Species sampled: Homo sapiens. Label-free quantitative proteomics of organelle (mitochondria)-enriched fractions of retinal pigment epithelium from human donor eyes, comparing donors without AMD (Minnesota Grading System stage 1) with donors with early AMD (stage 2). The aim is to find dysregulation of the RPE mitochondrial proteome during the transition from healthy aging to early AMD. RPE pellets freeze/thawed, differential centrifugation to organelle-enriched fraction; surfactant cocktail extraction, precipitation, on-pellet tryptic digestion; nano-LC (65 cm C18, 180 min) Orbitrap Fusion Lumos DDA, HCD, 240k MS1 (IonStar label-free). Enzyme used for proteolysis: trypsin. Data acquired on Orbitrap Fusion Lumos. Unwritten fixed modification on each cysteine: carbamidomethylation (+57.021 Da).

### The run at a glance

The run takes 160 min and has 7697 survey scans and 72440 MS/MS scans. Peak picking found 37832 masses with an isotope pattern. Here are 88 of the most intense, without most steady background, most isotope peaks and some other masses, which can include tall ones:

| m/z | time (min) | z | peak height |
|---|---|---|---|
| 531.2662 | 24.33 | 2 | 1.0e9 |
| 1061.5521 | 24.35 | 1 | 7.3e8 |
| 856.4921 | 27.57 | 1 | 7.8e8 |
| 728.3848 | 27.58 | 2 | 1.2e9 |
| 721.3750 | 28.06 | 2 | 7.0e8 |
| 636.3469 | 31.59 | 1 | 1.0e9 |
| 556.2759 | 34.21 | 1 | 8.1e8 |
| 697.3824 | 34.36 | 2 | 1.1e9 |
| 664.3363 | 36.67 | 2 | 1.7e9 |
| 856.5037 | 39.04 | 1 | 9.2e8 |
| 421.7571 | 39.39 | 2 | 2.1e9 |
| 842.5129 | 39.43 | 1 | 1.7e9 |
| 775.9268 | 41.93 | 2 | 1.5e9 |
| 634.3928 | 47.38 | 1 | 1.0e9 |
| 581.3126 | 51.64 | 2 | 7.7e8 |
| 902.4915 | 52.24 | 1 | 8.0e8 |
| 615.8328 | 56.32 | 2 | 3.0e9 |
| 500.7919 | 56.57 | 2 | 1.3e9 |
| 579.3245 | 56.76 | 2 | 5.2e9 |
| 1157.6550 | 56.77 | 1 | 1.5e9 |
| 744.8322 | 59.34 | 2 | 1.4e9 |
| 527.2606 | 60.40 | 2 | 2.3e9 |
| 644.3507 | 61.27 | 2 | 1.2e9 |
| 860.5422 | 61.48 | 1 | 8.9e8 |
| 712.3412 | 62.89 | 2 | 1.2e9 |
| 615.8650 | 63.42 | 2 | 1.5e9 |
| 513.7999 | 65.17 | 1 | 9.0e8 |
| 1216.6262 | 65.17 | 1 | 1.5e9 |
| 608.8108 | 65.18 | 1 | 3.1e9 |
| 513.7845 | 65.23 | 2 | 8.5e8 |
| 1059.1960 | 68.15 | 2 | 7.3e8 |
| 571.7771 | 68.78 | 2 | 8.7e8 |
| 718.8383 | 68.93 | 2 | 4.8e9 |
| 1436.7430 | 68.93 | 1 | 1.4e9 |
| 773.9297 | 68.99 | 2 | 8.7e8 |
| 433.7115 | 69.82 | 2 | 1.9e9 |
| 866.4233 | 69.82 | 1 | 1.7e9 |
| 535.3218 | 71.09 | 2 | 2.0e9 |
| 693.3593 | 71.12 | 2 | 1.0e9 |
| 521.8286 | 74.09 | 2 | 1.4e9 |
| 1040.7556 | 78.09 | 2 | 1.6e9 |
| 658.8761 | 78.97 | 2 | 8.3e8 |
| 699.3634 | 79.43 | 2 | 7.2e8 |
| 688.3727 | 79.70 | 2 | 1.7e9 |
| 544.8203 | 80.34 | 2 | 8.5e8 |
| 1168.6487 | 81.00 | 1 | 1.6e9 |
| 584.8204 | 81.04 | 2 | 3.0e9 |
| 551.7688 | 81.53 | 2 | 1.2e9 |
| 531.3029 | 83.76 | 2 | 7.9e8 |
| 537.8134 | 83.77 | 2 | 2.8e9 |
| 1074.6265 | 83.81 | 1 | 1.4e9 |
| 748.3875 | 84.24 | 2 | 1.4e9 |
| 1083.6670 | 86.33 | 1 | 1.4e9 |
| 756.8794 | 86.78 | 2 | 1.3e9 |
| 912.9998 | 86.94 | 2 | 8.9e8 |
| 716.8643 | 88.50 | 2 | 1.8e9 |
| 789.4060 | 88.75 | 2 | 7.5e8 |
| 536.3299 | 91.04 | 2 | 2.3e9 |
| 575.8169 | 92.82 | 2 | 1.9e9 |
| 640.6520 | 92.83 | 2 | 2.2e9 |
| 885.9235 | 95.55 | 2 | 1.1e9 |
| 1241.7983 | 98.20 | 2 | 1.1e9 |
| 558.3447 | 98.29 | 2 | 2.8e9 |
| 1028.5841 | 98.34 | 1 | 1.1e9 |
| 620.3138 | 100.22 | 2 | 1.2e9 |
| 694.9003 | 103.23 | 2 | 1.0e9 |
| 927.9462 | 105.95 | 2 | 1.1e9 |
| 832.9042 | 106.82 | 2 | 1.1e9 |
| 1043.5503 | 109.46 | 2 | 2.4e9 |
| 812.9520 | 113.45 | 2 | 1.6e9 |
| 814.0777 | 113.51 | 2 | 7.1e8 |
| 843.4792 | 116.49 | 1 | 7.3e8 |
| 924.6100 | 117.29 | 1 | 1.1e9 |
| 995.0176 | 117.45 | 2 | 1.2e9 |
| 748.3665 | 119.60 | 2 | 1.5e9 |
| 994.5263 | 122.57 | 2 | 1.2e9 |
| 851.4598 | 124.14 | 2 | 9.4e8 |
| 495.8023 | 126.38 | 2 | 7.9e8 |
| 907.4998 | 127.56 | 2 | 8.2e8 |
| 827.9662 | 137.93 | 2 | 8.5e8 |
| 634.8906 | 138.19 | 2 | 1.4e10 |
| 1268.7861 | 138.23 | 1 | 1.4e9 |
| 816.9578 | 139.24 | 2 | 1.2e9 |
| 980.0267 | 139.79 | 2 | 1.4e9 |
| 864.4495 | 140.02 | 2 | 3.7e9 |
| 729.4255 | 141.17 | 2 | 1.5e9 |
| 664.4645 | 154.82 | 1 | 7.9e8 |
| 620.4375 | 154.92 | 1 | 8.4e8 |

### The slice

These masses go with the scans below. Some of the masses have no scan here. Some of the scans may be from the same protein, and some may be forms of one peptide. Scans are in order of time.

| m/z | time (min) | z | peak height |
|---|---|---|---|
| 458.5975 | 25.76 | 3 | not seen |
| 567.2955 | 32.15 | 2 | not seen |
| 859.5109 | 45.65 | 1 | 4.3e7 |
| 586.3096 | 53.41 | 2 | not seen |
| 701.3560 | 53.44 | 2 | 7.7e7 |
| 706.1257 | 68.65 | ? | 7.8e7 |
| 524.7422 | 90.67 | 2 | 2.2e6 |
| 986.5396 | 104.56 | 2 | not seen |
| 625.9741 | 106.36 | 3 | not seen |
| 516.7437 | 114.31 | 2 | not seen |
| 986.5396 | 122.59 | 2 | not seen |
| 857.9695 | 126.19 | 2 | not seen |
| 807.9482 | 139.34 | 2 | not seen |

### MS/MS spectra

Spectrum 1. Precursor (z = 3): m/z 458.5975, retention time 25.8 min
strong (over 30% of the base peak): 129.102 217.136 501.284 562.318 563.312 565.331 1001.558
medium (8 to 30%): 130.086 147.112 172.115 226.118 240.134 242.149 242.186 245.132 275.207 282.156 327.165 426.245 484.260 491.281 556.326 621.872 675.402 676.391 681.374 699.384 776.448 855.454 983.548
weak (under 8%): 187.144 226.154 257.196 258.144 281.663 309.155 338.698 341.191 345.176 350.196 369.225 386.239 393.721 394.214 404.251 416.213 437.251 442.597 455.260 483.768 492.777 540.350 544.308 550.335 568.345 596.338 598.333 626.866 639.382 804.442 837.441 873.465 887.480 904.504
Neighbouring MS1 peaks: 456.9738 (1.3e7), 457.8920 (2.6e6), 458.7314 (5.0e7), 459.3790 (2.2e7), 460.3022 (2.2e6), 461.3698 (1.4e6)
Peptide matches:
1. MIKPQTLASEKK: 0.99
From: Peroxiredoxin-like 2A (PRXL2A, Q9BRX8)
Annotation:
- y1-H2O, 129.10
- y1-NH3, 130.09
- y1, 147.11
- a2, 217.14
- int PQ, 226.12
- int KP, 226.15
- int EK-H2O, 240.13
- int IK, 242.19
- b2, 245.13
- y2-H2O, 257.20
- int EK, 258.14
- y2, 275.21
- y5²⁺, 281.66
- int PQT-H2O, 309.16
- int PQT, 327.17
- b6-H2O²⁺, 341.19
- int SEK, 345.18
- b6²⁺, 350.20
- y3-H2O, 386.24
- y3, 404.25
- int ASEK, 416.21
- int KPQT, 455.26
- y4, 491.28
- y9²⁺, 501.28
- y5-H2O, 544.31
- y10-H2O²⁺, 556.33
- y5, 562.32
- y10²⁺, 565.33
- b5, 598.33
- y11²⁺, 621.87
- y6, 675.40
- b6-H2O, 681.37
- b6, 699.38
- y7, 776.45
- y8-NH3, 887.48
- y8, 904.50
- y9-H2O, 983.55
- y9, 1001.56

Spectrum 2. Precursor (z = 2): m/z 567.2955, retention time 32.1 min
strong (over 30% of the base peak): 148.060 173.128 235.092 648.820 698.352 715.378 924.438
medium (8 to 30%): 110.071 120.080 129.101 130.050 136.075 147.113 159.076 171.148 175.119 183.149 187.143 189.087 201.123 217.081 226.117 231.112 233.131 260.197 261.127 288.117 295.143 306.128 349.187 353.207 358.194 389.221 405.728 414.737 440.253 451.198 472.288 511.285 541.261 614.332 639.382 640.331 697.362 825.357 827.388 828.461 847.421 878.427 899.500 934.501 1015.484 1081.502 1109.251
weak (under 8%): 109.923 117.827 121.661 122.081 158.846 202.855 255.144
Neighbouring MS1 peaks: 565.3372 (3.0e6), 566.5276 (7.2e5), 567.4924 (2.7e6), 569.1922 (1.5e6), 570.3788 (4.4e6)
Peptide matches:
1. M[Oxidation]IKPQTLASE: 0.99
From: Peroxiredoxin-like 2A (PRXL2A, Q9BRX8)
Annotation:
- y1-H2O, 130.05
- y1, 148.06
- int AS, 159.08
- y2-H2O, 217.08
- int PQ, 226.12
- a2, 233.13
- y2, 235.09
- b2, 261.13
- y3-H2O, 288.12
- y3, 306.13
- b6-H2O²⁺, 349.19
- b6²⁺, 358.19
- b3, 389.22
- b7-H2O²⁺, 405.73
- b7²⁺, 414.74
- int PQTLA, 511.29
- b5, 614.33
- b6-H2O, 697.36
- b6-NH3, 698.35
- b6, 715.38
- b7, 828.46
- b8, 899.50

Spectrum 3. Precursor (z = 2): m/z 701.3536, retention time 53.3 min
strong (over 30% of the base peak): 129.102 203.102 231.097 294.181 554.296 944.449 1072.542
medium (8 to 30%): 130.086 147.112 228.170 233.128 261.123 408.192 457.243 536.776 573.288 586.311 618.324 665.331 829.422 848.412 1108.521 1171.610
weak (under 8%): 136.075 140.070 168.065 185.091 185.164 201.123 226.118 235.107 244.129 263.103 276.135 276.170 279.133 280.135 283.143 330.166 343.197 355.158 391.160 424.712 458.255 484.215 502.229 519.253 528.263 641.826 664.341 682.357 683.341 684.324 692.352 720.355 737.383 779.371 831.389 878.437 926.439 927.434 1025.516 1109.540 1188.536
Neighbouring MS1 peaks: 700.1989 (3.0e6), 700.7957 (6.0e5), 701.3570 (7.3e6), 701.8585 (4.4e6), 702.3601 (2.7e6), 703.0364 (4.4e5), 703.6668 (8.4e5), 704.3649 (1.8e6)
Peptide matches:
1. TEVKDFQPYFK: 0.99
From: Peroxiredoxin-like 2A (PRXL2A, Q9BRX8)
Annotation:
- y1-H2O, 129.10
- y1-NH3, 130.09
- immonium Y, 136.08
- y1, 147.11
- a2, 203.10
- int QP, 226.12
- int VK, 228.17
- b2, 231.10
- int PY-CO, 233.13
- int DF-CO, 235.11
- int KD, 244.13
- int PY, 261.12
- int DF, 263.10
- int FQ, 276.14
- y2-H2O, 276.17
- y2, 294.18
- b3, 330.17
- int VKD, 343.20
- int DFQ, 391.16
- int PYF, 408.19
- b7²⁺, 424.71
- y3, 457.24
- int KDFQ, 519.25
- y8-NH3²⁺, 528.26
- y8²⁺, 536.78
- y4, 554.30
- b5, 573.29
- y9²⁺, 586.31
- y10-H2O²⁺, 641.83
- y5-NH3, 665.33
- y5, 682.36
- parent-H2O²⁺, 692.35
- b6, 720.36
- y6, 829.42
- b7-NH3, 831.39
- b7, 848.41
- y7-H2O, 926.44
- y7-H2O+i, 927.43
- y7, 944.45
- y8, 1072.54
- b9, 1108.52
- y9, 1171.61

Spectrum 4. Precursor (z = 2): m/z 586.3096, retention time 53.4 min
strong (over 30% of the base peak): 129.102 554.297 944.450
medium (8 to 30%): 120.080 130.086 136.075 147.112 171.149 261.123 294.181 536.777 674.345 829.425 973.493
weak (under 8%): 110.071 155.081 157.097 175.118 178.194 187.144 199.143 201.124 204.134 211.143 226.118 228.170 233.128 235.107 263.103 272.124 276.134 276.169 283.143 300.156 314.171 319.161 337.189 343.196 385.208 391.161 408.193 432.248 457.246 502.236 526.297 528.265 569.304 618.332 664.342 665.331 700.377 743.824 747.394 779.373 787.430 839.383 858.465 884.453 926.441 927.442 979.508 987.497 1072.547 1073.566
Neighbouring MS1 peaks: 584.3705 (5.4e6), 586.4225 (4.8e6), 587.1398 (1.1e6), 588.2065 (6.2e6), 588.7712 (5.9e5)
Compared with scan 3, the neutral mass is about 230.09 Da lighter. The peaks in common include that scan's y1, y2, y3, y4, y6, y7, y8 and y8²⁺. Shifted by that mass: scan 3's b5 to 343.20 (b3 here).
Peptide matches:
1. VKDFQPYFK: 0.99
From: Peroxiredoxin-like 2A (PRXL2A, Q9BRX8)
Annotation:
- immonium F, 120.08
- y1-H2O, 129.10
- y1-NH3, 130.09
- immonium Y, 136.08
- y1, 147.11
- b2-NH3, 211.14
- int QP, 226.12
- b2, 228.17
- int PY-CO, 233.13
- int DF-CO, 235.11
- int PY, 261.12
- int DF, 263.10
- int FQ, 276.13
- y2-H2O, 276.17
- y2, 294.18
- b3, 343.20
- int DFQ, 391.16
- int PYF, 408.19
- y3, 457.25
- y8-NH3²⁺, 528.27
- y8²⁺, 536.78
- y4, 554.30
- y5-NH3, 665.33
- y6, 829.43
- y7-H2O, 926.44
- y7-H2O+i, 927.44
- y7, 944.45
- y8, 1072.55

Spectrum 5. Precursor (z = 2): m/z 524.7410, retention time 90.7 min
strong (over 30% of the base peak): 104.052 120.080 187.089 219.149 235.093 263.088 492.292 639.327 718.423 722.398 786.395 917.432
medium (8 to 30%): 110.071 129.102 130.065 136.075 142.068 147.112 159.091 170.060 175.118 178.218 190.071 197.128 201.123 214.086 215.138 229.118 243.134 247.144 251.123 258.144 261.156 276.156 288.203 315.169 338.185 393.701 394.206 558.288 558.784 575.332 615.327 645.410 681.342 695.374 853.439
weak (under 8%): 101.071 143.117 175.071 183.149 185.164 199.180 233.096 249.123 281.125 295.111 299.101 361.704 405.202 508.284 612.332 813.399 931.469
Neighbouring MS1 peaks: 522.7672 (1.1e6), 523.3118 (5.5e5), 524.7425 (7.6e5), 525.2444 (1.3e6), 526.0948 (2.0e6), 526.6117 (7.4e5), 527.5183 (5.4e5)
Peptide matches:
1. MMFM[Oxidation]GFIR: 0.99
From: Peroxiredoxin-like 2A (PRXL2A, Q9BRX8)
Annotation:
- immonium M, 104.05
- immonium F, 120.08
- y1, 175.12
- a2, 235.09
- b2, 263.09
- y2, 288.20
- y6-CH4SO²⁺, 361.70
- y6²⁺, 393.70
- y6²⁺+i, 394.21
- y4, 492.29
- y5-CH4SO, 575.33
- y5, 639.33
- y6-CH4SO, 722.40
- y6, 786.40
- y7-CH4SO, 853.44
- y7, 917.43

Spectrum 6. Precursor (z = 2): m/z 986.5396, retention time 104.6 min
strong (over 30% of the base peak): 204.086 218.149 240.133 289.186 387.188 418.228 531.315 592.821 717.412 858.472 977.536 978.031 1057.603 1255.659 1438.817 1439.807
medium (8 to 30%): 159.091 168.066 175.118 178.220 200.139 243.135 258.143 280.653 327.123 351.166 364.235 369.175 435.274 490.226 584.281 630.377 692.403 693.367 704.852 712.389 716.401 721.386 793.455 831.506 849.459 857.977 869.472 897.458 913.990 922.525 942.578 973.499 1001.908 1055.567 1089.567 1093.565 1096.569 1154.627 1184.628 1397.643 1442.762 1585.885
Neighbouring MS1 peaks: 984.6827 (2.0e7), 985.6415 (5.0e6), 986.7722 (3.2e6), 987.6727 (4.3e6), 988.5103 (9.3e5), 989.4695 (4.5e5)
Peptide matches:
1. EKEFGD[Dehydrated]KVNLLSVLEAAK: 0.85
2. anything else: 0.15
From: Peroxiredoxin-like 2A (PRXL2A, Q9BRX8)
Annotation:
- y2-H2O, 200.14
- y2, 218.15
- b2-H2O, 240.13
- int LE, 243.14
- b2, 258.14
- y3, 289.19
- b3-H2O, 369.18
- b3, 387.19
- y4, 418.23
- y5, 531.32
- y6, 630.38
- b13-H2O²⁺, 712.39
- y7, 717.41
- b13²⁺, 721.39
- y15²⁺, 793.46
- y16-NH3²⁺, 849.46
- y16²⁺, 857.98
- y16²⁺+i, 858.47
- b16-NH3²⁺, 869.47
- b8-H2O, 897.46
- parent-H2O²⁺, 977.54
- parent-NH3²⁺, 978.03
- b11, 1255.66
- y14, 1438.82
- y15, 1585.89

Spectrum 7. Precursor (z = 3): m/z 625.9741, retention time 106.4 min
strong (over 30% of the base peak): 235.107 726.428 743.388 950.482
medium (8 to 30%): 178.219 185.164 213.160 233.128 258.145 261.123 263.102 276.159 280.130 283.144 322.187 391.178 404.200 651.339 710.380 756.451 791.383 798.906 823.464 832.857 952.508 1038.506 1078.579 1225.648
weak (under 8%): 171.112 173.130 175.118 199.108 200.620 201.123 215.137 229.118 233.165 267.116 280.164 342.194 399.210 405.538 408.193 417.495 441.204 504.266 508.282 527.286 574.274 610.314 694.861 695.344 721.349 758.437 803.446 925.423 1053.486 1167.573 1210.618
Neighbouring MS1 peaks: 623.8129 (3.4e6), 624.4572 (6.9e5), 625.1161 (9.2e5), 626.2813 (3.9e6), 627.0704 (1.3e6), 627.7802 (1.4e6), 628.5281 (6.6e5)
Peptide matches:
1. DFQPYFKGEIFLDEK: 0.99
From: Peroxiredoxin-like 2A (PRXL2A, Q9BRX8)
Annotation:
- int LD-CO, 201.12
- int LD, 229.12
- int PY-CO, 233.13
- a2, 235.11
- y2-H2O, 258.15
- int PY, 261.12
- b2, 263.10
- y2, 276.16
- y3, 391.18
- int PYF, 408.19
- y4, 504.27
- y5, 651.34
- y11²⁺, 694.86
- b12²⁺, 743.39
- y13-NH3²⁺, 798.91
- y8, 950.48
- y9, 1078.58
- y10, 1225.65

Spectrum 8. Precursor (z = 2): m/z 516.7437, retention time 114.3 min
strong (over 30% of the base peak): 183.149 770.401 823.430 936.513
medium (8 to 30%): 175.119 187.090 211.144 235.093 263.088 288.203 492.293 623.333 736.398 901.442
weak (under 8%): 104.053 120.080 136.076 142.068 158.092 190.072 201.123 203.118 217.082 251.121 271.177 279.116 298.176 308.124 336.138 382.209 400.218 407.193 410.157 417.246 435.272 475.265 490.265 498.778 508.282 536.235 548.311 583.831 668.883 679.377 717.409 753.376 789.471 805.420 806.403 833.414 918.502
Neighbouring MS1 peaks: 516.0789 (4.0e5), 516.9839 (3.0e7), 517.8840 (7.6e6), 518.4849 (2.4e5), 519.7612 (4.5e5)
Compared with scan 5, this peptide measures about 15.99 Da lighter. Shared peaks include scan 5's b2, y1, y2 and y4. Shifted by that mass: that scan's y5 to 623.33, y6 to 770.40, y7 to 901.44.
Peptide matches:
1. MMFMGFIR: 0.99
From: Peroxiredoxin-like 2A (PRXL2A, Q9BRX8)
Annotation:
- immonium M, 104.05
- immonium F, 120.08
- y1-NH3, 158.09
- y1, 175.12
- a2, 235.09
- b2, 263.09
- y2-NH3, 271.18
- y2, 288.20
- int FMG, 336.14
- b3, 410.16
- y3, 435.27
- y4-NH3, 475.27
- y4, 492.29
- y5, 623.33
- y6-NH3, 753.38
- y6, 770.40
- y7, 901.44

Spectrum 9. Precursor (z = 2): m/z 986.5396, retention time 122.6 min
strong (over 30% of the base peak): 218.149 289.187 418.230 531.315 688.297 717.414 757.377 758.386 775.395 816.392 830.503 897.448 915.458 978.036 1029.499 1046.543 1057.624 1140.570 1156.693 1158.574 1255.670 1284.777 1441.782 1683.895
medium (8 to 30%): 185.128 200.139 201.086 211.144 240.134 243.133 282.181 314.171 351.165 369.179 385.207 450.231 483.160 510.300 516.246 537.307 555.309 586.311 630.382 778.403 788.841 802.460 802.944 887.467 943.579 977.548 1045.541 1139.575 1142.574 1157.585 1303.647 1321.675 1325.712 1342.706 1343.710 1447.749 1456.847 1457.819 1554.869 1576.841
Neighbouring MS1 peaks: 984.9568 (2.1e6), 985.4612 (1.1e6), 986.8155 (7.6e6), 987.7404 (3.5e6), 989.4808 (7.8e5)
Same precursor as scan 6, but 18 min later. A modification may sit on another residue here, which would move the fragments between the two sites. Shared peaks include that scan's b11, y2, y3, y4, y5, y6 and y7.
Peptide matches:
1. [Glu->pyro-Glu]-EKEFGDKVNLLSVLEAAK: 0.60
2. anything else: 0.40
From: Peroxiredoxin-like 2A (PRXL2A, Q9BRX8), if the peptide is right
Annotation:
- y2-H2O, 200.14
- int EA, 201.09
- y2, 218.15
- b2, 240.13
- int LE, 243.13
- y3, 289.19
- int LEA, 314.17
- b3-H2O, 351.17
- b3, 369.18
- int LEAA, 385.21
- y4, 418.23
- b4, 516.25
- y5, 531.32
- y6, 630.38
- b6, 688.30
- y7, 717.41
- y15²⁺, 802.46
- b7, 816.39
- y8, 830.50
- a8, 887.47
- b8-H2O, 897.45
- b8, 915.46
- y9, 943.58
- parent-H2O²⁺, 977.55
- parent-NH3²⁺, 978.04
- b9, 1029.50
- y10, 1057.62
- b10, 1142.57
- y11, 1156.69
- b11, 1255.67
- y12, 1284.78
- b12, 1342.71
- b12+i, 1343.71
- b13, 1441.78
- y14, 1456.85
- b14, 1554.87
- b15, 1683.90

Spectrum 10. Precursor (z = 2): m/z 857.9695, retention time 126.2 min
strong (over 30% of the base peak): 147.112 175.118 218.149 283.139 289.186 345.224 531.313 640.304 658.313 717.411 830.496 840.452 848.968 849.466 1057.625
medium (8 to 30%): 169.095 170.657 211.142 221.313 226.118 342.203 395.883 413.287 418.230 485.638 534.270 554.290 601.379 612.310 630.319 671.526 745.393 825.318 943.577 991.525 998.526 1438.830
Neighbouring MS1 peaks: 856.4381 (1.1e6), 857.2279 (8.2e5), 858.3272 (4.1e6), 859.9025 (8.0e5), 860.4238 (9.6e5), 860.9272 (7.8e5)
Against scan 6, the neutral mass is about 257.14 Da lighter. Shared peaks include that scan's y2, y3, y4, y5, y7 and y14. Moved by the same mass: that scan's b11 to 998.53 (b9 here).
Peptide matches:
1. EFGD[Dehydrated]KVNLLSVLEAAK: 0.80
2. anything else: 0.20
From: Peroxiredoxin-like 2A (PRXL2A, Q9BRX8), if the peptide is right
Annotation:
- y1, 147.11
- y2, 218.15
- int D[Dehydrated]K, 226.12
- int GD[Dehydrated]K, 283.14
- y3, 289.19
- int VLE, 342.20
- y4, 418.23
- y5, 531.31
- b10-H2O²⁺, 534.27
- a6, 630.32
- b6-H2O, 640.30
- b6, 658.31
- y7, 717.41
- y8, 830.50
- parent-H2O²⁺, 848.97
- parent-NH3²⁺, 849.47
- y9, 943.58
- b9, 998.53
- y10, 1057.63
- y14, 1438.83

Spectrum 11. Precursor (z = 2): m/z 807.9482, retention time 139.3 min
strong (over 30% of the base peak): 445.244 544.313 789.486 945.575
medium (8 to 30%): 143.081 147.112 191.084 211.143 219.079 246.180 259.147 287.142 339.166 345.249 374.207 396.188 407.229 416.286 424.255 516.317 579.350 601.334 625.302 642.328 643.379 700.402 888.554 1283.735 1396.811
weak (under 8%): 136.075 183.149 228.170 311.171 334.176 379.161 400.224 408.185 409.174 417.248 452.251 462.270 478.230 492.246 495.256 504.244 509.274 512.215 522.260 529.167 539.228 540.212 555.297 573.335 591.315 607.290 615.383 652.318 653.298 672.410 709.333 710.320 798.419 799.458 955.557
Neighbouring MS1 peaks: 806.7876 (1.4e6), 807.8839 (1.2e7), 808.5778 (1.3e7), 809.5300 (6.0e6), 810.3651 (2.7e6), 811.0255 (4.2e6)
Peptide matches:
1. SMLD[Dehydrated]QLGVPLYAVVK: 0.90
From: Peroxiredoxin-like 2A (PRXL2A, Q9BRX8)
Annotation:
- immonium Y, 136.08
- y1, 147.11
- int PL-CO, 183.15
- a2, 191.08
- int PL, 211.14
- b2, 219.08
- y2-H2O, 228.17
- y2, 246.18
- int YAV, 334.18
- int LD[Dehydrated]Q, 339.17
- y3, 345.25
- int PLY, 374.21
- int D[Dehydrated]QLG, 396.19
- y4, 416.29
- int PLYA, 445.24
- int LD[Dehydrated]QL, 452.25
- b5-H2O, 539.23
- b5-NH3, 540.21
- int PLYAV, 544.31
- y5, 579.35
- int PLYAVV, 643.38
- b6-NH3, 653.30
- b7-H2O, 709.33
- b7-NH3, 710.32
- y7, 789.49
- y8, 888.55
- y9, 945.58
- y12, 1283.74
- y13, 1396.81

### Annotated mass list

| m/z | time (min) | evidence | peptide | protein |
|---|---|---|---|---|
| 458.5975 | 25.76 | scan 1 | MIKPQTLASEKK | PRXL2A |
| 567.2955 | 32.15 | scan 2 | M[Oxidation]IKPQTLASE | PRXL2A |
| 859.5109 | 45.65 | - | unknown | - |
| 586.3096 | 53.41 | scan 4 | VKDFQPYFK | PRXL2A |
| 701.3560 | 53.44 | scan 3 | TEVKDFQPYFK | PRXL2A |
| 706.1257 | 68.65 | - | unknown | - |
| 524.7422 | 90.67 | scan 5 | MMFM[Oxidation]GFIR | PRXL2A |
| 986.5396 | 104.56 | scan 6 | EKEFGD[Dehydrated]KVNLLSVLEAAK | PRXL2A |
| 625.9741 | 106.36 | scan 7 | DFQPYFKGEIFLDEK | PRXL2A |
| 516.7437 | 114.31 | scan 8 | MMFMGFIR | PRXL2A |
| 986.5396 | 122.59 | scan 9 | [Glu->pyro-Glu]-EKEFGDKVNLLSVLEAAK (uncertain) | PRXL2A, if the peptide is right |
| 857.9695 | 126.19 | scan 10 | EFGD[Dehydrated]KVNLLSVLEAAK (uncertain) | PRXL2A, if the peptide is right |
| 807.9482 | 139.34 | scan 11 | SMLD[Dehydrated]QLGVPLYAVVK | PRXL2A |

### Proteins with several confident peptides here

- Scans 1, 2, 3, 4, 5, 6, 7, 8 and 11: 8 peptides of Peroxiredoxin-like 2A (PRXL2A, Q9BRX8). These scans cover residues 100-114, 119-137, 148-155 and 200-229 of its 229 residues. Scans 9 and 10 may belong here too.